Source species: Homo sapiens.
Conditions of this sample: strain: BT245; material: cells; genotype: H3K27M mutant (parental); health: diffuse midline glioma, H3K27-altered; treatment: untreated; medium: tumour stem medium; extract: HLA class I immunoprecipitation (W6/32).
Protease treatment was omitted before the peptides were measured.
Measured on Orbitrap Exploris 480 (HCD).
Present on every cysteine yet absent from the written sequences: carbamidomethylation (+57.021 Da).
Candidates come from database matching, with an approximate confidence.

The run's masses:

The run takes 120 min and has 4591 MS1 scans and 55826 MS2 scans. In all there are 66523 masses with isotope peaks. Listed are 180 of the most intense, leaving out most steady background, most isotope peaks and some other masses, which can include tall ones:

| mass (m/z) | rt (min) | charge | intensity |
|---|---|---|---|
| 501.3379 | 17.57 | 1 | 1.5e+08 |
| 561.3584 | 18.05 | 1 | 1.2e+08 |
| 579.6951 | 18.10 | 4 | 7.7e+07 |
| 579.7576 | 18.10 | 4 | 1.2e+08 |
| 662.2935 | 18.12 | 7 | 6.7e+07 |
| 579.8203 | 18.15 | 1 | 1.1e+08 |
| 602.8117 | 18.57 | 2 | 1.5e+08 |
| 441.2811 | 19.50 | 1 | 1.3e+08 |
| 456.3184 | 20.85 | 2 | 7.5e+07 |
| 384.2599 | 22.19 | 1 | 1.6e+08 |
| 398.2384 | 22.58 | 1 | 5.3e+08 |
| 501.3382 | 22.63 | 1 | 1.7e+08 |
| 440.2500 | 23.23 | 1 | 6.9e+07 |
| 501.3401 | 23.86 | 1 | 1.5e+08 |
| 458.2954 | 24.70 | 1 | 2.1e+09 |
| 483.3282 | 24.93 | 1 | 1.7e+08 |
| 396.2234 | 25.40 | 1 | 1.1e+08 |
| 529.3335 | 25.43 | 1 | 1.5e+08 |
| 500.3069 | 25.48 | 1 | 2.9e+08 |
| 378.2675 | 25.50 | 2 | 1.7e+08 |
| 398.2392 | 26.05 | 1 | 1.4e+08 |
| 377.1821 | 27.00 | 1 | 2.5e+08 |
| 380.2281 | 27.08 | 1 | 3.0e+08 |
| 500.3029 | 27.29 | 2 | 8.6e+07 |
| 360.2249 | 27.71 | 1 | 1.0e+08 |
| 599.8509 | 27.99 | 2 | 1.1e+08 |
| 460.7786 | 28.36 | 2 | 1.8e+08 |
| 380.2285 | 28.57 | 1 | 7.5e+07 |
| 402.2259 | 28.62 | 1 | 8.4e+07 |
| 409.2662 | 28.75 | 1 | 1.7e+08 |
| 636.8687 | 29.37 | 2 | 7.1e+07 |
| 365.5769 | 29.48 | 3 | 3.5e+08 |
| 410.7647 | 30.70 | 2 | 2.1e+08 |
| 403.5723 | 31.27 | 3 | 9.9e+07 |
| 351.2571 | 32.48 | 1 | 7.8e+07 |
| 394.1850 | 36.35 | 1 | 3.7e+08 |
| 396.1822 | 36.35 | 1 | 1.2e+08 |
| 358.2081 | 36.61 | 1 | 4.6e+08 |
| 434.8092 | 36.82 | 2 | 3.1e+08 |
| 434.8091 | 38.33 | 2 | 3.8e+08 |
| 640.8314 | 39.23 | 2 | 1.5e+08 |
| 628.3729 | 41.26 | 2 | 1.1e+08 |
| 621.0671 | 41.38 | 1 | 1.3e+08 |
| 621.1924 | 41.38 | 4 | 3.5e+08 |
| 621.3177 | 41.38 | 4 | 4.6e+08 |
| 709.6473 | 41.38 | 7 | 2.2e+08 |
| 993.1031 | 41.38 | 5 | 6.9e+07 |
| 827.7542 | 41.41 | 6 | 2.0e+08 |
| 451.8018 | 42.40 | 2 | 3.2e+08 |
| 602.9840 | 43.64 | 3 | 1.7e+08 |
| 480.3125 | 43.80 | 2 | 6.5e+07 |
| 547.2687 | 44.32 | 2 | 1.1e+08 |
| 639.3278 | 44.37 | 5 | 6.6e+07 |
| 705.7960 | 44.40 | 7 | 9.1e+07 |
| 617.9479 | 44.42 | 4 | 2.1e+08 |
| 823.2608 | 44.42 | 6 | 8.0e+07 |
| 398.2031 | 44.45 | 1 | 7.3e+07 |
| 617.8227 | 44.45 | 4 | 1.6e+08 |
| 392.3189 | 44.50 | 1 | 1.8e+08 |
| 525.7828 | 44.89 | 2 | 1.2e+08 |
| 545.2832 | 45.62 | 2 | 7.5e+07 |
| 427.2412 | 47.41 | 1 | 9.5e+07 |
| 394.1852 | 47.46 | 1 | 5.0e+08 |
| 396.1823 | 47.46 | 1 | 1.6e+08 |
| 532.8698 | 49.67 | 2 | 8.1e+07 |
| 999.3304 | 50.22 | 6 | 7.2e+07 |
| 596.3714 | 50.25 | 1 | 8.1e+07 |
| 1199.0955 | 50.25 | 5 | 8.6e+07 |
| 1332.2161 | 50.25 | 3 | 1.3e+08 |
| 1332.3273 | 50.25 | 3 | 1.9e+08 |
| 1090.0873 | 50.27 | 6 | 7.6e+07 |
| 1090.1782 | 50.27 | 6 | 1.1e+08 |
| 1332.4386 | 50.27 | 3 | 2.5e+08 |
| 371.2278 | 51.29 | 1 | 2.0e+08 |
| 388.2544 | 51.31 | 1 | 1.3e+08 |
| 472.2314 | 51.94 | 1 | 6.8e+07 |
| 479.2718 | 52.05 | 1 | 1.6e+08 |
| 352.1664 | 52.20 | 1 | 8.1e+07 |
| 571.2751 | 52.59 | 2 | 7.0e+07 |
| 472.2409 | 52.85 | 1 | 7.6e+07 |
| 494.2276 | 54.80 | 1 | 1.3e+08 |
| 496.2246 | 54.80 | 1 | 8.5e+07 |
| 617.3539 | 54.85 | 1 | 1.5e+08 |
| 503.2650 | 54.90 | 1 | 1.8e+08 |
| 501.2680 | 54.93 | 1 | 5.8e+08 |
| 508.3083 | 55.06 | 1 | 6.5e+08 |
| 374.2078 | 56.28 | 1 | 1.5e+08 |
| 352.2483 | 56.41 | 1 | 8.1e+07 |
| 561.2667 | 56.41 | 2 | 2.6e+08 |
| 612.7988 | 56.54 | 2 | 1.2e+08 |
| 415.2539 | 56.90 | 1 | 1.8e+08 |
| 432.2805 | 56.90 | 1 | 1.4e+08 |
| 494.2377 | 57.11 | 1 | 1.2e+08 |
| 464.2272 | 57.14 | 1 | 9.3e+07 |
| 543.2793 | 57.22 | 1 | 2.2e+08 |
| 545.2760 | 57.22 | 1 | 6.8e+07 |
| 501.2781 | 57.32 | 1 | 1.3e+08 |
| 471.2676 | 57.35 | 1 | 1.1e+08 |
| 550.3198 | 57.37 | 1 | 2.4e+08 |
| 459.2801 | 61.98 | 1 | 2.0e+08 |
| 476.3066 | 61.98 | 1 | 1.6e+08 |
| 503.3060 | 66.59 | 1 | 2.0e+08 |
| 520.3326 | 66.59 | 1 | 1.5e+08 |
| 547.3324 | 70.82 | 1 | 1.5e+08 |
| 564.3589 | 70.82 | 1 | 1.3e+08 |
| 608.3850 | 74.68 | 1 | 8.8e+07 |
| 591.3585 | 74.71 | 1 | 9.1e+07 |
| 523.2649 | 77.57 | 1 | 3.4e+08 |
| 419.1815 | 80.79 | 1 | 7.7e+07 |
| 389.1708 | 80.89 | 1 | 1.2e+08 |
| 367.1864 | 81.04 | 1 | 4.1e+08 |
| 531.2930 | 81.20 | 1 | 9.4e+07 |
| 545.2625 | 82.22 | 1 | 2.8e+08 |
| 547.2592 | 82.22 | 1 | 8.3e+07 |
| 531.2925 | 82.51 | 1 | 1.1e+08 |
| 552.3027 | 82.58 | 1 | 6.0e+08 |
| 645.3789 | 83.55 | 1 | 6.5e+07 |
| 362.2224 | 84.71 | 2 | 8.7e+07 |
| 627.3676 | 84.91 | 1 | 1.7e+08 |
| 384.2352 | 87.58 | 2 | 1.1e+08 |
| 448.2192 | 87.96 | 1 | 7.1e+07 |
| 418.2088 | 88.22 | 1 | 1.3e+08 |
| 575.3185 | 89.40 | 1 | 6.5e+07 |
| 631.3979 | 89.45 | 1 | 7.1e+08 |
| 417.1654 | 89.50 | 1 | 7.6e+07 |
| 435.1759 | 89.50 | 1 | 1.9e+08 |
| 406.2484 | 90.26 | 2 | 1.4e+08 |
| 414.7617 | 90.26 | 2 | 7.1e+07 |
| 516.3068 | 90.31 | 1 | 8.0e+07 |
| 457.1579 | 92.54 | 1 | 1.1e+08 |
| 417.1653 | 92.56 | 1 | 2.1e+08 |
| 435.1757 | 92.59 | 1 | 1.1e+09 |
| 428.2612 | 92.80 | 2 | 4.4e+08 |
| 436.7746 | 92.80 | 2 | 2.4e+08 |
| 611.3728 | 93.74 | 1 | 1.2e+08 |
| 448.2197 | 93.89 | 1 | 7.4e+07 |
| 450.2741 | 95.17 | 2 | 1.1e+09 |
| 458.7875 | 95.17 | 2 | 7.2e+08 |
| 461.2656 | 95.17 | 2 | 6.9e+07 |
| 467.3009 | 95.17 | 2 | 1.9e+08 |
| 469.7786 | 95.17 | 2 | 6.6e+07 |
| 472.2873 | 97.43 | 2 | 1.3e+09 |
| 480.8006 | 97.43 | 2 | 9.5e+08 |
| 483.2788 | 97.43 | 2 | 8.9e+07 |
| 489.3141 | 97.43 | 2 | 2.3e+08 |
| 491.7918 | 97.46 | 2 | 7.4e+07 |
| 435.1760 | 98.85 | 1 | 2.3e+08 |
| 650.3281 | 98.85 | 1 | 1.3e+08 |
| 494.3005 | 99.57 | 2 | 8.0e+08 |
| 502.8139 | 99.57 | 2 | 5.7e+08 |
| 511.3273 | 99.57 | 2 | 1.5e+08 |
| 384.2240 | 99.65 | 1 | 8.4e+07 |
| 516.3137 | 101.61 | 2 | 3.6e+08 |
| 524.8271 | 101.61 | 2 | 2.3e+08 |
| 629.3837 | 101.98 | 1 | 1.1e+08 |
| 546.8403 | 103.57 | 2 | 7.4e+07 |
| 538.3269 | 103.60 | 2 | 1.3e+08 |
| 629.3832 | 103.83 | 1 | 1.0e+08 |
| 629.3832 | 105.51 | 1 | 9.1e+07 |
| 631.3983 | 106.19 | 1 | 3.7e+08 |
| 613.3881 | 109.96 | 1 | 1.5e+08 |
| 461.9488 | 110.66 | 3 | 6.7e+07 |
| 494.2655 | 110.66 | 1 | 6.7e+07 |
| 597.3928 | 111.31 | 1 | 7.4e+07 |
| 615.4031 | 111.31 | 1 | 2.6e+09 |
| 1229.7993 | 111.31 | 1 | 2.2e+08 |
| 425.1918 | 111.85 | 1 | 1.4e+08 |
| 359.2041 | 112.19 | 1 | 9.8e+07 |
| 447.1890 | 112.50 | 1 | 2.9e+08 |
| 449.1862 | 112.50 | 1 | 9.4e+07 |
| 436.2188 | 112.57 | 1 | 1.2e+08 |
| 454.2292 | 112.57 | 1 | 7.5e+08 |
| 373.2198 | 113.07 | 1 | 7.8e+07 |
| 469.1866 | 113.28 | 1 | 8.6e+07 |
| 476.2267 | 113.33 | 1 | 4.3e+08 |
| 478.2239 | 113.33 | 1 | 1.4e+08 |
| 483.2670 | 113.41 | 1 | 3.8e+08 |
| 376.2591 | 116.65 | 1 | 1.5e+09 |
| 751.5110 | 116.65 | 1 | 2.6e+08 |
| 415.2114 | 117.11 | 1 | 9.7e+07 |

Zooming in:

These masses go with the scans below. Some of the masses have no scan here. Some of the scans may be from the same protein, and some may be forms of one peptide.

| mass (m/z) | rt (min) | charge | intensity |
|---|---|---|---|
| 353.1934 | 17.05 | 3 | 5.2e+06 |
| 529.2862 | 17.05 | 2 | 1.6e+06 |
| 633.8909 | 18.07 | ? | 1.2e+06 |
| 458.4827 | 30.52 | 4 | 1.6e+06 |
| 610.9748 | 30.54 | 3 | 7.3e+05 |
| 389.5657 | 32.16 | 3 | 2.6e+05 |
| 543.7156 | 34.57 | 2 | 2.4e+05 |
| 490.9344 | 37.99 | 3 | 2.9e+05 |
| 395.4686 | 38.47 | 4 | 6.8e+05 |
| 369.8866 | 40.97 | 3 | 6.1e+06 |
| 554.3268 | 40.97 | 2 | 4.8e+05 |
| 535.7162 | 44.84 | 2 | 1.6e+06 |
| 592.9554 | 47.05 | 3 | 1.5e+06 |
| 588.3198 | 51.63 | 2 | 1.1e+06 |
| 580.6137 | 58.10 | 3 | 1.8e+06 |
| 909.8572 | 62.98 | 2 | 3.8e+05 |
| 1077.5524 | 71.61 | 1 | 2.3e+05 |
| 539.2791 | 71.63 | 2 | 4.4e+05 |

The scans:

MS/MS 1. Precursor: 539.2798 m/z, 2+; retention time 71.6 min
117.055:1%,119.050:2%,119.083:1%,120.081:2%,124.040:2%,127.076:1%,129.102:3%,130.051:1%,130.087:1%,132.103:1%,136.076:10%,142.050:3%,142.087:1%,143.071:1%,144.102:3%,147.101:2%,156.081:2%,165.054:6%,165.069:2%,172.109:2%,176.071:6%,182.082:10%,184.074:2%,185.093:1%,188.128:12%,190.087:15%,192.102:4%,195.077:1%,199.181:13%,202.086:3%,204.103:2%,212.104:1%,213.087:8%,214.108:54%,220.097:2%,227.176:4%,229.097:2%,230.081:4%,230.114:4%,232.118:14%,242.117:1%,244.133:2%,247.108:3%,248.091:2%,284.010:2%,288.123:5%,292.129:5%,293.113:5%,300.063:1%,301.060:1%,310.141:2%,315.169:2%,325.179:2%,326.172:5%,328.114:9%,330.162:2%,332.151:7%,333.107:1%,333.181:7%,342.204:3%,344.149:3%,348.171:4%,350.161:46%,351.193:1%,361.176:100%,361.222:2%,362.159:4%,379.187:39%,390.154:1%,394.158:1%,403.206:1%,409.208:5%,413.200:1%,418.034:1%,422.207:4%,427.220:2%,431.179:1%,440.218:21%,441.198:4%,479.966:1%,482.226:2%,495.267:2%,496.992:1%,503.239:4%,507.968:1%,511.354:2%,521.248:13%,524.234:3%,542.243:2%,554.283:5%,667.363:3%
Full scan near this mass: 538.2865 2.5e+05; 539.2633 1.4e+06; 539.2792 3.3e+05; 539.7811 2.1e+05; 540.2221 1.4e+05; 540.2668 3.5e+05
Peak annotations:
  182.08 y1 +Y
  310.14 y2 +Q
  227.18 b2 +LI
  342.20 b3 +D
  554.28 b5 +PD
  667.36 b6 +L
  292.13 y2-H2O
  293.11 y2-NH3
  394.16 y3-NH3
  199.18 a2
  136.08 immonium Y
Proposed peptide: LIDPDLTQY
Match confidence: probable
From: ATP-dependent RNA helicase DHX8 (DHX8, Q14562)

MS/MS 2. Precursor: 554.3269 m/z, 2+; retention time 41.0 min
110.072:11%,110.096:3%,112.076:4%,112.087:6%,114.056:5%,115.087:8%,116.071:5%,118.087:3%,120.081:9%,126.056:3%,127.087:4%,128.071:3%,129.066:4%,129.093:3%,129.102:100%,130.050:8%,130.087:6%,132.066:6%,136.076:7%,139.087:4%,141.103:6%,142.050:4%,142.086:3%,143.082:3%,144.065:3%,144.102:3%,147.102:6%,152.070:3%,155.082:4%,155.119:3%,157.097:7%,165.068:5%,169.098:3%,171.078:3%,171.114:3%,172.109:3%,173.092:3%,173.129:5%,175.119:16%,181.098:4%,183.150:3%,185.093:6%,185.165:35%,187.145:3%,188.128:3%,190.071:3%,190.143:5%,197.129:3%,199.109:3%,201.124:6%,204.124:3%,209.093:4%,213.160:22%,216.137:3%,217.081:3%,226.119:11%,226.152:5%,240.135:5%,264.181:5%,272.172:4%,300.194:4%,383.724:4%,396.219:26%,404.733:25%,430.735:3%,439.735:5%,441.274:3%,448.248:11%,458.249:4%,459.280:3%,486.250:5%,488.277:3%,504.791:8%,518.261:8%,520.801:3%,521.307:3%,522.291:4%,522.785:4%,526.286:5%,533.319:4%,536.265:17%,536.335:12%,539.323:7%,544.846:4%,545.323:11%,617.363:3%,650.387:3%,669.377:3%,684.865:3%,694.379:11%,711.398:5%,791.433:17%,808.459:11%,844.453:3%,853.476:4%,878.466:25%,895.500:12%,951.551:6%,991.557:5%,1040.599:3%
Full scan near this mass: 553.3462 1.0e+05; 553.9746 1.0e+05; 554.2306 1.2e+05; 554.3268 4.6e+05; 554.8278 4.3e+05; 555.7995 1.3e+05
Peak annotations:
  175.12 y1 +R
  272.17 y2 +P
  458.25 y3 +W
  808.46 y6 +PPR
  404.73 y6 2+
  895.50 y7 +S
  448.25 y7 2+
  504.79 y8 2+ +L
  213.16 b2 +VL
  300.19 b3 +S
  694.38 y5-NH3
  791.43 y6-NH3
  396.22 y6-NH3 2+
  878.47 y7-NH3
  439.74 y7-NH3 2+
  991.56 y8-NH3
  185.17 a2
  545.32 precursor-H2O 2+
  112.09 immonium R-NH3
Proposed peptide: VLSPPRWPR
Match confidence: confident
From: Transmembrane 9 superfamily member 2 (TM9SF2, Q99805)

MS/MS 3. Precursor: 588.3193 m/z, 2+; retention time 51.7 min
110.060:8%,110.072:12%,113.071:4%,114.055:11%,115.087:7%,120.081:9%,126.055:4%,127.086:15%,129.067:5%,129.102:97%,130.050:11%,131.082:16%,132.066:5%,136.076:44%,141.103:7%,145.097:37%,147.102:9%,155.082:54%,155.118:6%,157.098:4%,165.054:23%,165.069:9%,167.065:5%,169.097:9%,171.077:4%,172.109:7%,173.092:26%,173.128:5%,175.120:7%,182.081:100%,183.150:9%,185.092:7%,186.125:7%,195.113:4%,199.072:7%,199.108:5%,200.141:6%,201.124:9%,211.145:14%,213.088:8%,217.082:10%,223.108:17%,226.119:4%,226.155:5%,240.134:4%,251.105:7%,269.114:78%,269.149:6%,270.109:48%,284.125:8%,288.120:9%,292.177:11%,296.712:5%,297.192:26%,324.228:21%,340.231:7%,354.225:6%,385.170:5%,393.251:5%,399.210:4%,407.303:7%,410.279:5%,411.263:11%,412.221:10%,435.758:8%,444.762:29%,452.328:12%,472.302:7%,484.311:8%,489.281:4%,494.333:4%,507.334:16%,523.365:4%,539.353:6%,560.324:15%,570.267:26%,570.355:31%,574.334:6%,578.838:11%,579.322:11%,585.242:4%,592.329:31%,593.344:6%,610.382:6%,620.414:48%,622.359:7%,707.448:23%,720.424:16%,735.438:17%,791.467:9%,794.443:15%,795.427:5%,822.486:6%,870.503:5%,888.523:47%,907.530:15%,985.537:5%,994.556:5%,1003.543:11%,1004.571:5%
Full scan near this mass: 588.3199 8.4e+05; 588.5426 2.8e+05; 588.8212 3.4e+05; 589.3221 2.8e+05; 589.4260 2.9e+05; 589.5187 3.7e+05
Peak annotations:
  182.08 y1 +Y
  269.11 y2 +S
  592.33 y5 +PLL
  720.42 y6 +K
  791.47 y7 +A
  888.52 y8 +P
  444.76 y8 2+
  1003.54 y9 +D
  173.09 b2 +AT
  288.12 b3 +D
  385.17 b4 +P
  794.44 b8
  907.53 b9 +L
  994.56 b10 +S
  251.11 y2-H2O
  574.33 y5-H2O
  870.50 y8-H2O
  435.76 y8-H2O 2+
  985.54 y9-H2O
  155.08 b2-H2O
  270.11 b3-H2O
  145.10 a2
  579.32 precursor-H2O 2+
  141.10 internal PA-CO
  169.10 internal PA
  173.13 internal LS-CO
  183.15 internal PL-CO
  185.09 internal DP-CO
  199.07 internal TD-H2O
  200.14 internal AK
  201.12 internal LS
  211.15 internal PL
  213.09 internal DP
  217.08 internal TD
  226.16 internal KP
  284.13 internal DPA
  297.19 internal PAK
  324.23 internal PLL
  410.28 internal AKPL
  411.26 internal PLLS
  412.22 internal DPAK
  620.41 internal PAKPLL
  136.08 immonium Y
Proposed peptide: ATDPAKPLLSY
Match confidence: confident
From: Sal-like protein 3 (SALL3, Q9BXA9)

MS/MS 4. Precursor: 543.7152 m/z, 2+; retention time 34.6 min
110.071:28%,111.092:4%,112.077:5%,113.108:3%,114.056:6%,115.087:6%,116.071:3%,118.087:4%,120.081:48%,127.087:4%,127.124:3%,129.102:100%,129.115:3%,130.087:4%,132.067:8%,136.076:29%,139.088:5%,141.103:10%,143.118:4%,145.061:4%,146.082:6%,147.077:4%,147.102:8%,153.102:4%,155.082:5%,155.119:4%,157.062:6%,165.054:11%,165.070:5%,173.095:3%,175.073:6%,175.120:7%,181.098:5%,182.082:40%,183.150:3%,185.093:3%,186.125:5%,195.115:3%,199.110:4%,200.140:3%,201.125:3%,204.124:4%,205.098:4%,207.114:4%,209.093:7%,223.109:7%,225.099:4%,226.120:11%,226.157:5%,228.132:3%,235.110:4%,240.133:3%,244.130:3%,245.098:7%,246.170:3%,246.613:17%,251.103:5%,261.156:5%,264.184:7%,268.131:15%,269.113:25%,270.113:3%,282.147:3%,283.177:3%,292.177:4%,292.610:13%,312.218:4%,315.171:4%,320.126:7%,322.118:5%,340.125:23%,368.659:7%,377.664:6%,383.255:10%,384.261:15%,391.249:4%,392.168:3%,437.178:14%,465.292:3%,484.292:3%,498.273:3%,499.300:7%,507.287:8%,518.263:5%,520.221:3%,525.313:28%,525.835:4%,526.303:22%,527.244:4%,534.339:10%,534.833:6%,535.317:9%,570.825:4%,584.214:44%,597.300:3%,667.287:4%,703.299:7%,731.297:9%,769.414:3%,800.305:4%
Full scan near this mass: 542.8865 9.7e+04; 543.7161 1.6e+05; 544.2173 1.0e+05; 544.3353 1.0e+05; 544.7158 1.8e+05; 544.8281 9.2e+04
Peak annotations:
  182.08 y1 +Y
  269.11 y2 +S
  225.10 b2 +HS
  340.13 b3 +D
  437.18 b4 +P
  584.21 b5 +M[+15.9949]
  292.61 b5 2+
  251.10 y2-H2O
  322.12 b3-H2O
  667.29 b6-CH4SO
  800.31 b7-H2O
  110.07 immonium H
  120.08 immonium F
  136.08 immonium Y
Proposed peptide: HSDPM[+15.9949]FSSY
Match confidence: confident
From: Histone-lysine N-methyltransferase NSD3 (NSD3, Q9BZ95)

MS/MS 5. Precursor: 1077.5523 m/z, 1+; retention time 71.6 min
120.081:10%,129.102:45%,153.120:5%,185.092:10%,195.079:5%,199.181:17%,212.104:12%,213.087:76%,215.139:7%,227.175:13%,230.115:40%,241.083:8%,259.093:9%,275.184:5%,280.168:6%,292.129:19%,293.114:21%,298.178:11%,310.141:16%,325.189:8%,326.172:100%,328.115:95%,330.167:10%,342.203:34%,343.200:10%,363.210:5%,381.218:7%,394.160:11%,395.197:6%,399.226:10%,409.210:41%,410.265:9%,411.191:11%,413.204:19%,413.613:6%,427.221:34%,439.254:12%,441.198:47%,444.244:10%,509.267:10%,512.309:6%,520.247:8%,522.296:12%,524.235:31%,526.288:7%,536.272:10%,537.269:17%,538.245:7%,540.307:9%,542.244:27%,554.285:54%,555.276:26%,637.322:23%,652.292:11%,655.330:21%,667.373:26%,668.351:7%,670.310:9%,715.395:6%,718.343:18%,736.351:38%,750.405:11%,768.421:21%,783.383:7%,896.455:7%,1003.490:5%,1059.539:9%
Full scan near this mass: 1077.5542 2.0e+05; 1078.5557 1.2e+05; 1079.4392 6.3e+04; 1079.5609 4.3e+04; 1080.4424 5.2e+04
Same neutral mass as scan 1, in a different charge state and at about the same time. Recurring here: that scan's b2, b3, b5, b6 and y2.
Peak annotations:
  310.14 y2 +QY
  411.19 y3 +T
  736.35 y6 +PDL
  227.18 b2 +LI
  342.20 b3 +D
  439.25 b4 +P
  554.29 b5 +D
  667.37 b6 +L
  768.42 b7 +T
  896.46 b8 +Q
  292.13 y2-H2O
  718.34 y6-H2O
  536.27 b5-H2O
  750.41 b7-H2O
  199.18 a2
  526.29 a5
  1059.54 precursor-H2O
  325.19 internal LTQ-H2O
  326.17 internal IDP
  328.12 internal DPD
  330.17 internal DLT
  343.20 internal LTQ
  427.22 internal PDLT
  441.20 internal IDPD
  555.28 internal PDLTQ
Proposed peptide: LIDPDLTQY
Match confidence: confident
From: ATP-dependent RNA helicase DHX8 (DHX8, Q14562)

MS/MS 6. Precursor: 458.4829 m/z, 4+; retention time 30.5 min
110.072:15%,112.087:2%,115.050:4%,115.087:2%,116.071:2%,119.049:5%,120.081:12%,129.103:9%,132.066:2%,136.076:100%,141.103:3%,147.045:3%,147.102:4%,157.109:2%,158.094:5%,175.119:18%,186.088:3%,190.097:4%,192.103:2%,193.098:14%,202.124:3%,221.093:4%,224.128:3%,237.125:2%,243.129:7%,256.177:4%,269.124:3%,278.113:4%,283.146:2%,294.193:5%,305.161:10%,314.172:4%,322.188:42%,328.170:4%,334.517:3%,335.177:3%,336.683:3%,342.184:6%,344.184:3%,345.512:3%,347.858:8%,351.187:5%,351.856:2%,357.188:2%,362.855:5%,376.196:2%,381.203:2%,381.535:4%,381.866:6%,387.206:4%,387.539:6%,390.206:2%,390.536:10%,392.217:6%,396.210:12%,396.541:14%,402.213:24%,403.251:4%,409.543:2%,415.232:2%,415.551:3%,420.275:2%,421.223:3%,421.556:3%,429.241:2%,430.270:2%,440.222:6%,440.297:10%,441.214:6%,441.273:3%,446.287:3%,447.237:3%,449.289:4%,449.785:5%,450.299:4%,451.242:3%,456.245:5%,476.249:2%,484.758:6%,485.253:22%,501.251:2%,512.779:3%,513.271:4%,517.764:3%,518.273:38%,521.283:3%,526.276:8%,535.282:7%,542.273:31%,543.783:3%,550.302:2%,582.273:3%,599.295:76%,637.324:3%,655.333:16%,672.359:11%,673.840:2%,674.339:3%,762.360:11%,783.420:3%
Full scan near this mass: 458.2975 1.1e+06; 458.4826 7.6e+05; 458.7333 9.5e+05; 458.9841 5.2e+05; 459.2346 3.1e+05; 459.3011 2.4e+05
Peak annotations:
  175.12 y1 +R
  322.19 y2 +F
  485.25 y3 +Y
  243.13 y3 2+
  542.27 y4 +G
  599.30 y5 +G
  762.36 y6 +Y
  256.18 b2 +RV
  403.25 b3 +F
  202.12 b3 2+
  518.27 b4 +D
  655.33 b5 +H
  328.17 b5 2+
  783.42 b6 +K
  392.22 b6 2+
  456.25 b7 2+ +Q
  484.76 b8 2+ +G
  535.28 b9 2+ +T
  357.19 b9 3+
  673.84 b12 2+ +YGG
  157.11 y1-H2O
  158.09 y1-NH3
  305.16 y2-NH3
  582.27 y5-NH3
  120.08 b2-NH3 2+
  501.25 b4-NH3
  637.32 b5-H2O
  447.24 b7-H2O 2+
  476.25 b8-NH3 2+
  526.28 b9-H2O 2+
  115.05 internal GG
  186.09 internal QG
  193.10 internal YG-CO
  221.09 internal YG
  278.11 internal YGG
  415.23 internal KQGT
  451.24 internal HKQG
  110.07 immonium H
  112.09 immonium R-NH3
  136.08 immonium Y
  674.34 b12 2+ M+1
Proposed peptide: RVFDHKQGTYGGYFR
Match confidence: confident
From: Eukaryotic translation initiation factor 3 subunit C-like protein (EIF3CL, B5ME19) (or a close relative)

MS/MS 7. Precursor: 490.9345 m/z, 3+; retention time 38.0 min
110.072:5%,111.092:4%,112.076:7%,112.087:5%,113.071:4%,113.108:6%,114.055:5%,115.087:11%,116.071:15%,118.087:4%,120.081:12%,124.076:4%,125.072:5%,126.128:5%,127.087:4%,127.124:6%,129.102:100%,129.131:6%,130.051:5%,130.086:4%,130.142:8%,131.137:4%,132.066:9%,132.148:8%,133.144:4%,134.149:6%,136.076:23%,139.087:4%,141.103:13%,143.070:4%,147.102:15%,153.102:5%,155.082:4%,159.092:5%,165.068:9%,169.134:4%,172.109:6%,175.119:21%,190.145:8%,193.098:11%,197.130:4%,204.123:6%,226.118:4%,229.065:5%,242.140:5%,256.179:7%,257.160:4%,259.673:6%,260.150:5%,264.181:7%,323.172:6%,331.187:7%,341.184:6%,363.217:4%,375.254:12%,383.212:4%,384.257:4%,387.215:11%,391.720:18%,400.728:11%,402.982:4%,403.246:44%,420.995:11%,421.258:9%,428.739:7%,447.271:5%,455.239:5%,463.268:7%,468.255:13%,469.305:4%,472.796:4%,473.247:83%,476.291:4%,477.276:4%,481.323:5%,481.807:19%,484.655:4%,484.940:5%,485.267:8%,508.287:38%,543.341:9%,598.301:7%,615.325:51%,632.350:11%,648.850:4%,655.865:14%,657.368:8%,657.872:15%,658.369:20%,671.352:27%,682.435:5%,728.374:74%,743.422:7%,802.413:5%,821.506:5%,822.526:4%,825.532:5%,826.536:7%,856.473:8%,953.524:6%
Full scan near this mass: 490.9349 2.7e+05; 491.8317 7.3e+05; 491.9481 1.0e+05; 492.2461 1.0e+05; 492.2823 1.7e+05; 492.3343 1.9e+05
Peak annotations:
  175.12 y1 +R
  421.26 y3 +FV
  508.29 y4 +S
  671.35 y5 +Y
  728.37 y6 +G
  856.47 y7 +K
  428.74 y7 2+
  256.18 b2 +RV
  403.25 b3 +F
  615.33 b5 +PD
  743.42 b6 +K
  400.73 b7 2+ +G
  648.85 b11 2+
  257.16 y2-NH3
  120.08 b2-NH3 2+
  242.14 b4-NH3 2+
  598.30 b5-NH3
  391.72 b7-H2O 2+
  473.25 b8-H2O 2+
  375.25 a3
  341.18 internal PDK
  112.09 immonium R-NH3
  136.08 immonium Y
Proposed peptide: RVFPDKGYSFVR
Match confidence: confident
From: Cytotoxic granule associated RNA binding protein TIA1 (TIA1, P31483)

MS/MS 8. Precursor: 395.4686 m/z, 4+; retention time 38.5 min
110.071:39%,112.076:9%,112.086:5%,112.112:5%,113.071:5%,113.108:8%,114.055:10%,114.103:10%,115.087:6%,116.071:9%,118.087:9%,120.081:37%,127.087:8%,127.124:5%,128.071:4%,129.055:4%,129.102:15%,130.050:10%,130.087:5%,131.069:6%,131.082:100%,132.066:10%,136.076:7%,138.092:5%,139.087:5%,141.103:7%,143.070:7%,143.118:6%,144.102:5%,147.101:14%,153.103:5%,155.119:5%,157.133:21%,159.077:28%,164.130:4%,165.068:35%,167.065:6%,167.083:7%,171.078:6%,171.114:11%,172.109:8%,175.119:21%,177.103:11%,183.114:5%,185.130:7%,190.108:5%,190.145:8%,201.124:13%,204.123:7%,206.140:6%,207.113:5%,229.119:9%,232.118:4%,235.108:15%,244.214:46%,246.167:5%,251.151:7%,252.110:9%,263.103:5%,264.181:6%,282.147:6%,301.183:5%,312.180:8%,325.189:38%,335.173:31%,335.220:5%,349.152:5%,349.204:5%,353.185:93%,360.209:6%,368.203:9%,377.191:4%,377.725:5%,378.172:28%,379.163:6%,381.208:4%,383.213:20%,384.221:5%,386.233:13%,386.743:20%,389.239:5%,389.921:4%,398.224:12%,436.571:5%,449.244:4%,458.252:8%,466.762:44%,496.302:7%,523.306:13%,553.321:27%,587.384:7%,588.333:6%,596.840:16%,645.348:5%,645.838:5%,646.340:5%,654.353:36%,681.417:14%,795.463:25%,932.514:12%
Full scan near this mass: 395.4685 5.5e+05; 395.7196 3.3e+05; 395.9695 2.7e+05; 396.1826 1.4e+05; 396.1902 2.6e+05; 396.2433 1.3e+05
Peak annotations:
  175.12 y1 +R
  312.18 y2 +H
  383.21 y3 +A
  496.30 y4 +I
  553.32 y5 +G
  681.42 y6 +K
  795.46 y7 +N
  932.51 y8 +H
  466.76 y8 2+
  523.31 y9 2+ +L
  349.20 y9 3+
  596.84 y10 2+ +F
  654.35 y11 2+ +D
  436.57 y11 3+
  159.08 b2 +SA
  458.25 y8-NH3 2+
  645.35 y11-H2O 2+
  645.84 y11-NH3 2+
  131.08 a2
  110.07 immonium H
  112.09 immonium R-NH3
  120.08 immonium F
  646.34 y11-NH3 2+ M+1
Proposed peptide: SALDFLHNKGIAHR
Match confidence: confident
From: MAP kinase-interacting serine/threonine-protein kinase 2 (MKNK2, Q9HBH9)

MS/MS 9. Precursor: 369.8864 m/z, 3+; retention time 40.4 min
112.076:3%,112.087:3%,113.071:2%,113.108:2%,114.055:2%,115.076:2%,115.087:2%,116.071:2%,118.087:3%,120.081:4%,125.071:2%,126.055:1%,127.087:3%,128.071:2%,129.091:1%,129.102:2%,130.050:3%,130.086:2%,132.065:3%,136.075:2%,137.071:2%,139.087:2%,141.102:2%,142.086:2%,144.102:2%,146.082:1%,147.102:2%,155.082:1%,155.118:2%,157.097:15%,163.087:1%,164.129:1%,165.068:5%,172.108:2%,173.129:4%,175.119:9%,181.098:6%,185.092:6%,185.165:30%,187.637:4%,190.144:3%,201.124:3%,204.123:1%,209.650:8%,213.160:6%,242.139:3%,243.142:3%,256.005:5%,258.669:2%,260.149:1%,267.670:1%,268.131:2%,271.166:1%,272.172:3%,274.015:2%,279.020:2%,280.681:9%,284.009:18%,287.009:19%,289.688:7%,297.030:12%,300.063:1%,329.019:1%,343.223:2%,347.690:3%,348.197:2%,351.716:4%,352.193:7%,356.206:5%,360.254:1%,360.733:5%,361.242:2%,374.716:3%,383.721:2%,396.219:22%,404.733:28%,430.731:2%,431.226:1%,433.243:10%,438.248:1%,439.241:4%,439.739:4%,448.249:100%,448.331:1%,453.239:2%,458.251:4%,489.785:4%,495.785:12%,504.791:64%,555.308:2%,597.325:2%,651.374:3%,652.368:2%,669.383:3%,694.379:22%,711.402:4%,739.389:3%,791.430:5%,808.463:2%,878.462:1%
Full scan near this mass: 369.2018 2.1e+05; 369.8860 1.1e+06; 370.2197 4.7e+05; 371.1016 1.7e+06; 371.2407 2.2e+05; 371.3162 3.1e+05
The same neutral mass as scan 2, at another charge. The peaks in common include that scan's b2, y1, y2, y3, y6, y6 2+, y7 2+ and y8 2+.
Peak annotations:
  175.12 y1 +R
  272.17 y2 +P
  458.25 y3 +W
  711.40 y5 +PR
  356.21 y5 2+
  808.46 y6 +P
  404.73 y6 2+
  448.25 y7 2+ +S
  504.79 y8 2+ +L
  213.16 b2 +VL
  597.33 y4-NH3
  694.38 y5-NH3
  347.69 y5-NH3 2+
  791.43 y6-NH3
  396.22 y6-NH3 2+
  878.46 y7-NH3
  439.24 y7-H2O 2+
  439.74 y7-NH3 2+
  495.79 y8-H2O 2+
  185.17 a2
  157.10 internal SP-CO
  173.13 internal LS-CO
  185.09 internal SP
  201.12 internal LS
  438.25 internal SPPR
  112.09 immonium R-NH3
Proposed peptide: VLSPPRWPR
Match confidence: confident
From: Transmembrane 9 superfamily member 2 (TM9SF2, Q99805)

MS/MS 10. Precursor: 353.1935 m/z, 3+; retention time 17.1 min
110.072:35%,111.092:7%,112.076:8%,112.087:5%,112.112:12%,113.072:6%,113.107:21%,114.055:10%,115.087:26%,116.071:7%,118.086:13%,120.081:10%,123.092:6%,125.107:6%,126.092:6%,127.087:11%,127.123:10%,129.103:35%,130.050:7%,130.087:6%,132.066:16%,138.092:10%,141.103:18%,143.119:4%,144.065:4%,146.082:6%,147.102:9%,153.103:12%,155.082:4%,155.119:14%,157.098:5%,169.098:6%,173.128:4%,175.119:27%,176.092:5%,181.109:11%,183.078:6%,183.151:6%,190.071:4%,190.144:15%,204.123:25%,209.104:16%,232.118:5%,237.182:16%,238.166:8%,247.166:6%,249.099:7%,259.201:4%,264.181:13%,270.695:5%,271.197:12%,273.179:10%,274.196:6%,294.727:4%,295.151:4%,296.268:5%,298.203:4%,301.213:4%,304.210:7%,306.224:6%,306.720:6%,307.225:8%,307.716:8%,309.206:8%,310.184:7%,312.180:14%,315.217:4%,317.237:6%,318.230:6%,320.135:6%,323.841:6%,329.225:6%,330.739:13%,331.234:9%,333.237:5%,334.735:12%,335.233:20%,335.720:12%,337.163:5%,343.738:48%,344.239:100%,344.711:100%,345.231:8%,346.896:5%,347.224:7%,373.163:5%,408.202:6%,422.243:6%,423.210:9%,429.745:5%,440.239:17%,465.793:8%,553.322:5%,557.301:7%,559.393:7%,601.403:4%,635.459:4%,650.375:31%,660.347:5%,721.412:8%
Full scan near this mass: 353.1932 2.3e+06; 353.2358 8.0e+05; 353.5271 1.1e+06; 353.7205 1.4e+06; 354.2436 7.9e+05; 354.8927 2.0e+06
Peak annotations:
  175.12 y1 +R
  312.18 y2 +H
  440.24 y3 +Q
  553.32 y4 +L
  650.38 y5 +P
  721.41 y6 +A
  429.75 y7 2+ +H
  337.16 b3 +AQH
  408.20 b4 +A
  295.15 y2-NH3
  423.21 y3-NH3
  183.08 b2-NH3
  320.14 b3-NH3
  110.07 immonium H
  112.09 immonium R-NH3
Proposed peptide: AQHAPLQHR
Match confidence: confident
From: Midnolin (MIDN, Q504T8)

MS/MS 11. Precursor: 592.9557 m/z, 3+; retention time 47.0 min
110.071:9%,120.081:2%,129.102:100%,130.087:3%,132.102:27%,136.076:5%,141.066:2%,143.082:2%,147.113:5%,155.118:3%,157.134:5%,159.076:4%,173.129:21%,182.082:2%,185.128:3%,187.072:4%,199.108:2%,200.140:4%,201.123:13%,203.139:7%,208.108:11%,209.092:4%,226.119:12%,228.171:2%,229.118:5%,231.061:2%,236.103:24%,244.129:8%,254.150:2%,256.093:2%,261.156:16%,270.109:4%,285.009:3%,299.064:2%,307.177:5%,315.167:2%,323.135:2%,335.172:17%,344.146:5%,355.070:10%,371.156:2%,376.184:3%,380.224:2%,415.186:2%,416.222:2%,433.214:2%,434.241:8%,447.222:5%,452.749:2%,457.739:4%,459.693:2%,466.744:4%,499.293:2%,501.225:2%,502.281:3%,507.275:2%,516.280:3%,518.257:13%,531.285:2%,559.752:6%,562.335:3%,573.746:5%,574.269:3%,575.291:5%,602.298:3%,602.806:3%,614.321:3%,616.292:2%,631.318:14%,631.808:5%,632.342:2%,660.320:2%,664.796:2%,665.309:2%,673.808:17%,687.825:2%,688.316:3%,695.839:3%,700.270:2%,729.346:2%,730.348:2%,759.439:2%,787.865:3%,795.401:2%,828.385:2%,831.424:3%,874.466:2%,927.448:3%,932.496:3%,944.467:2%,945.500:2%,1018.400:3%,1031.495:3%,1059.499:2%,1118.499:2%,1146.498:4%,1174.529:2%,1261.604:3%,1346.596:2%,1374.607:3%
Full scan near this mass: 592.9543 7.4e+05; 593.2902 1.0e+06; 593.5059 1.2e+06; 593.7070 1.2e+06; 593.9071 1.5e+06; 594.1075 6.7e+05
Peak annotations:
  132.10 y1 +I
  203.14 y2 +A
  201.12 b2 +TV
  1118.50 b10
  559.75 b10 2+
  616.29 b11 2+ +I
  1346.60 b12 +D
  673.81 b12 2+
  730.35 b13 2+ +I
  787.87 b14 2+ +D
  185.13 y2-H2O
  664.80 b12-H2O 2+
  173.13 a2
Proposed peptide: TVKSDNKDDDIDIDAI
Match confidence: confident
From: Eukaryotic translation initiation factor 5 (EIF5, P55010)

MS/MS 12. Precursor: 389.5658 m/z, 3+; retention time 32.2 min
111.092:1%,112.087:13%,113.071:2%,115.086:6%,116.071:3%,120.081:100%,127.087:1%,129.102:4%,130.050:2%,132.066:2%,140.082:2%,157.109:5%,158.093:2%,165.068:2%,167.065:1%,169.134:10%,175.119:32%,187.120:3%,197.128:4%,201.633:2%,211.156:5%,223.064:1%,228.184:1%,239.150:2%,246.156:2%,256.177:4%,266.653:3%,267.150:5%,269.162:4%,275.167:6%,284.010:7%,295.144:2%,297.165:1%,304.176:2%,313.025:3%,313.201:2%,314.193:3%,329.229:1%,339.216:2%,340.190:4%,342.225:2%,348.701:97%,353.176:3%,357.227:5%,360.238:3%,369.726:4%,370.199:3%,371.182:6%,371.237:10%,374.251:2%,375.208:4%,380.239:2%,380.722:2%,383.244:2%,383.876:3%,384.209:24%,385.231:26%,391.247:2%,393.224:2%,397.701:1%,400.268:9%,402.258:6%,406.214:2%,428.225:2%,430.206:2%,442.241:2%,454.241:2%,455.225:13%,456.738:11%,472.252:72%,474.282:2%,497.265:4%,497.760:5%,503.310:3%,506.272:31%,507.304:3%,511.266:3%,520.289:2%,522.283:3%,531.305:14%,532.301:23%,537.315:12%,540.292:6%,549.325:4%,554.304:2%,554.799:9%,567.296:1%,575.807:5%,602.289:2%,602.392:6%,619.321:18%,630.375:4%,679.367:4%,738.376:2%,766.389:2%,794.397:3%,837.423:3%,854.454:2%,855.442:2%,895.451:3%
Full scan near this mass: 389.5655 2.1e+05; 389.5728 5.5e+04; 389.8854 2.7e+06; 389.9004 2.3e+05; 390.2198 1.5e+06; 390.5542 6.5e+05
Peak annotations:
  175.12 y1 +R
  537.32 y4 +FSK
  269.16 y4 2+
  304.18 b2 +RF
  474.28 b4 +LG
  531.31 b5 +G
  630.38 b6 +V
  157.11 y1-H2O
  158.09 y1-NH3
  520.29 y4-NH3
  503.31 a5
  112.09 immonium R-NH3
  120.08 immonium F
Proposed peptide: RFLGGVFSKR
Match confidence: confident
From: PR domain zinc finger protein 10 (PRDM10, Q9NQV6)

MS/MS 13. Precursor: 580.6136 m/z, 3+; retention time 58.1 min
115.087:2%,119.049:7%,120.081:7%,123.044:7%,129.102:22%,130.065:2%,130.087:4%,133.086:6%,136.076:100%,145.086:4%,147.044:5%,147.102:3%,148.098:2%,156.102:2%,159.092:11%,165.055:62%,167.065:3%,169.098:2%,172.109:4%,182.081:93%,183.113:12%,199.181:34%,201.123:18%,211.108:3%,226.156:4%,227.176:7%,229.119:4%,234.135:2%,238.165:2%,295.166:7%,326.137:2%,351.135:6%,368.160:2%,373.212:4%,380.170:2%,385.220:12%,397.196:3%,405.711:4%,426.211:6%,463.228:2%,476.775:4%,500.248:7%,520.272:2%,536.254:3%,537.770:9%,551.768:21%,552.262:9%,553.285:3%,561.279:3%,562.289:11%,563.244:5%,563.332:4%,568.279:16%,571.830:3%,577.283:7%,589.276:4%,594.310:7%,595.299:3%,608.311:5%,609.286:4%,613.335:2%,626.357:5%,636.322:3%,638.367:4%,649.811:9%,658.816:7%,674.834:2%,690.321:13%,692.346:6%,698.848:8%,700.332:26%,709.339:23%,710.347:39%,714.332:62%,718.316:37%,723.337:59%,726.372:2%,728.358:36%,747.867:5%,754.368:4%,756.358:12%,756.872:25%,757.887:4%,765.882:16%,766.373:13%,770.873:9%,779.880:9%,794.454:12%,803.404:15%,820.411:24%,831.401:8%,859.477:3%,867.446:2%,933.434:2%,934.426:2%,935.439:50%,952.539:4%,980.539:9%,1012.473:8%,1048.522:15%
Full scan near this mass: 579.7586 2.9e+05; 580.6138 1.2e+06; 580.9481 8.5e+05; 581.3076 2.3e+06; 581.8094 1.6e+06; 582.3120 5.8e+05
Peak annotations:
  182.08 y1 +Y
  295.17 y2 +L
  1012.47 y8
  698.85 y11 2+ +LRD
  756.36 y12 2+ +D
  229.12 b2 +EV
  613.34 b5 +DLR
  728.36 b6 +D
  577.28 b10 2+
  658.82 b11 2+ +Y
  723.34 b12 2+ +E
  779.88 b13 2+ +L
  211.11 b2-H2O
  326.14 b3-H2O
  710.35 b6-H2O
  568.28 b10-H2O 2+
  649.81 b11-H2O 2+
  714.33 b12-H2O 2+
  770.87 b13-H2O 2+
  201.12 a2
  385.22 internal DLR
  426.21 internal RDPG
  500.25 internal DLRD
  589.28 internal PGRDY
  718.32 internal PGRDYE
  136.08 immonium Y
Proposed peptide: EVDLRDPGRDYELY
Match confidence: confident
From: THO complex subunit 5 (THOC5, Q13769)
Further peaks fit a co-eluting peptide: LLDQRPAWY [z=2] - b2 227.18, y2 368.16, y4 536.25, b7 794.45, y6 820.41, y7 935.44, b8 980.54, y8 1048.52

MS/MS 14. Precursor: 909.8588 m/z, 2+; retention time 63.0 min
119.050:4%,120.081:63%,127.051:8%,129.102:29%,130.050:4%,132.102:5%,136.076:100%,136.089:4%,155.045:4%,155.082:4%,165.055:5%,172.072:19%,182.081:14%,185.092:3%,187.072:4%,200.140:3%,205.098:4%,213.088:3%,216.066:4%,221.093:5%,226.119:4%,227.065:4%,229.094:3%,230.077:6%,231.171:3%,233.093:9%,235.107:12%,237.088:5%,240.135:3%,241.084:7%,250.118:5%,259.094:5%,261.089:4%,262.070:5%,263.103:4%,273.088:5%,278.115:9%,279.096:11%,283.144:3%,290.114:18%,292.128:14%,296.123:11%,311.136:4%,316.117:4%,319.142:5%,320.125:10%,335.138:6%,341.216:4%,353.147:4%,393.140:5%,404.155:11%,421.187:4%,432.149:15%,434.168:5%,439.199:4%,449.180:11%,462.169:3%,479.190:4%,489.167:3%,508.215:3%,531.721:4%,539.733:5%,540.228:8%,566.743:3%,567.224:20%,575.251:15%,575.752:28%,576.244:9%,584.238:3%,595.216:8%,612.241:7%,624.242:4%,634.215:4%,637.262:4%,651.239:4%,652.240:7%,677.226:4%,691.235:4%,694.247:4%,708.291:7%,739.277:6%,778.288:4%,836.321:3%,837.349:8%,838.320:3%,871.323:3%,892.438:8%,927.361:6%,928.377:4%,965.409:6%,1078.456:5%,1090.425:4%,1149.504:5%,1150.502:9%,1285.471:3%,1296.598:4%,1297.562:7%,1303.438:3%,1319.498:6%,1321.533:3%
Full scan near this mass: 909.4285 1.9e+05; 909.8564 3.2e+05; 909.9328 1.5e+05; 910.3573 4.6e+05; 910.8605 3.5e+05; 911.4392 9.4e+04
Peak annotations:
  182.08 y1 +Y
  296.12 y2 +N
  353.15 y3 +G
  221.09 b2 +YG
  278.12 b3 +G
  335.14 b4 +G
  449.18 b5 +N
  612.24 b6 +Y
  927.36 b10
  1090.43 b11 +Y
  1319.50 b13 +ND
  279.10 y2-NH3
  432.15 b5-NH3
  595.22 b6-NH3
  652.24 b7-NH3
  739.28 b8-NH3
  250.12 a3
  421.19 a5
  172.07 internal GGG
  229.09 internal GGN
  319.14 internal FGN
  320.13 internal DFG
  393.14 internal YND
  434.17 internal NDFG
  120.08 immonium F
  136.08 immonium Y
Proposed peptide: YGGGNYGSGNYNDFGNY
Match confidence: confident
From: Heterogeneous nuclear ribonucleoproteins A2/B1 (HNRNPA2B1, P22626)

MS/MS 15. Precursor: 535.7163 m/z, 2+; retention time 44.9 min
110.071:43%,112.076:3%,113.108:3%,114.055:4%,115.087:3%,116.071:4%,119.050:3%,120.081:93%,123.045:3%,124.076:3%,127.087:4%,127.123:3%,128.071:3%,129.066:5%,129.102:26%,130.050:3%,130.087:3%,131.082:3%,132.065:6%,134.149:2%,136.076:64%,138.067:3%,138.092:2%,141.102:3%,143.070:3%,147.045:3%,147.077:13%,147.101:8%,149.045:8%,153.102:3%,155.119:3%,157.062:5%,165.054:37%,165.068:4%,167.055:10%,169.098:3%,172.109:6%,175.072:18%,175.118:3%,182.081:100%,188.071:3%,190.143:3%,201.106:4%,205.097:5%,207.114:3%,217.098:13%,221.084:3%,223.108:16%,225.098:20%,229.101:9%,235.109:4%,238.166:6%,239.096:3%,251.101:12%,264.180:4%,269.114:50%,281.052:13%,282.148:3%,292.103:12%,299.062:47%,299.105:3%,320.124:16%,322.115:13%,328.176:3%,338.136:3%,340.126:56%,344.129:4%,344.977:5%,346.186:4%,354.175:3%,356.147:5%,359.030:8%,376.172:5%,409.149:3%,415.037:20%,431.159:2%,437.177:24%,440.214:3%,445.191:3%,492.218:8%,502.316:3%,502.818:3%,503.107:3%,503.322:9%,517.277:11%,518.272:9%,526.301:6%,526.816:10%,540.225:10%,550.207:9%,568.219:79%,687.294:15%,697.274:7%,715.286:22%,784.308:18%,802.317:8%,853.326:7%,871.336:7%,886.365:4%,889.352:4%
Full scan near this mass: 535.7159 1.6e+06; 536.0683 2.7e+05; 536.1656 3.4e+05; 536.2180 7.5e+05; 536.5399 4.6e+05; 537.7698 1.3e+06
Compared with scan 4, the neutral mass is about 16.00 Da lighter. Shared peaks include scan 4's b2, b3, b4, y1 and y2. Moved by the same mass: scan 4's b5 to 568.22.
Peak annotations:
  182.08 y1 +Y
  269.11 y2 +S
  356.15 y3 +S
  225.10 b2 +HS
  340.13 b3 +D
  437.18 b4 +P
  568.22 b5 +M
  715.29 b6 +F
  802.32 b7 +S
  889.35 b8 +S
  251.10 y2-H2O
  338.14 y3-H2O
  322.12 b3-H2O
  550.21 b5-H2O
  697.27 b6-H2O
  784.31 b7-H2O
  871.34 b8-H2O
  540.23 a5
  687.29 a6
  147.08 internal SS-CO
  157.06 internal SS-H2O
  175.07 internal SS
  201.11 internal PM-CO
  207.11 internal FS-CO
  217.10 internal FS-H2O
  229.10 internal PM
  235.11 internal FS
  344.13 internal DPM
  376.17 internal PMF
  431.16 internal SDPM
  110.07 immonium H
  120.08 immonium F
  136.08 immonium Y
Proposed peptide: HSDPMFSSY
Match confidence: confident
From: Histone-lysine N-methyltransferase NSD3 (NSD3, Q9BZ95)

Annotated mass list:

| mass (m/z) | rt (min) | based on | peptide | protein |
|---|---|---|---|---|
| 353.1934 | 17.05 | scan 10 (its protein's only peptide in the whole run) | AQHAPLQHR | MIDN (rests on one peptide) |
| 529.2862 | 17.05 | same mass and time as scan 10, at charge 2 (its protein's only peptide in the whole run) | AQHAPLQHR | MIDN (rests on one peptide) |
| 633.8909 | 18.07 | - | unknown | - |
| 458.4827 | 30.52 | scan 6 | RVFDHKQGTYGGYFR | EIF3CL (or a close relative) |
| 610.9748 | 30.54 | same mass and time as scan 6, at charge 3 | RVFDHKQGTYGGYFR | EIF3CL (or a close relative) |
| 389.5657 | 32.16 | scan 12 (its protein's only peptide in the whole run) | RFLGGVFSKR | PRDM10 (rests on one peptide) |
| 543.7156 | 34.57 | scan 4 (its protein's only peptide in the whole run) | HSDPM[+15.9949]FSSY | NSD3 (rests on one peptide) |
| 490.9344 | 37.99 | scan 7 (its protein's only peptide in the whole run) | RVFPDKGYSFVR | TIA1 (rests on one peptide) |
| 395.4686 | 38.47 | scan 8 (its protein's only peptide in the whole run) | SALDFLHNKGIAHR | MKNK2 (rests on one peptide) |
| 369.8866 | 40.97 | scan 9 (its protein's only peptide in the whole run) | VLSPPRWPR | TM9SF2 (rests on one peptide) |
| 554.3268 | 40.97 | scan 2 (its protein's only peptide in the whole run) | VLSPPRWPR | TM9SF2 (rests on one peptide) |
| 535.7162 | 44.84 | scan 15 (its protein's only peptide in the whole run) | HSDPMFSSY | NSD3 (rests on one peptide) |
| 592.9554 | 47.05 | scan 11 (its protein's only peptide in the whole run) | TVKSDNKDDDIDIDAI | EIF5 (rests on one peptide) |
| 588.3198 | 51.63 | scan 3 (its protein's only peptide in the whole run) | ATDPAKPLLSY | SALL3 (rests on one peptide) |
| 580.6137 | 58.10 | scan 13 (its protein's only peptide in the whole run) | EVDLRDPGRDYELY | THOC5 (rests on one peptide) |
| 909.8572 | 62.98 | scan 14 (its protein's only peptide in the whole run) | YGGGNYGSGNYNDFGNY | HNRNPA2B1 (rests on one peptide) |
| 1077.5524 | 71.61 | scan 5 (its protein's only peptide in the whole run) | LIDPDLTQY | DHX8 (rests on one peptide) |
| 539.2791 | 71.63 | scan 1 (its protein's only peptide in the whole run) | LIDPDLTQY | DHX8 (rests on one peptide) |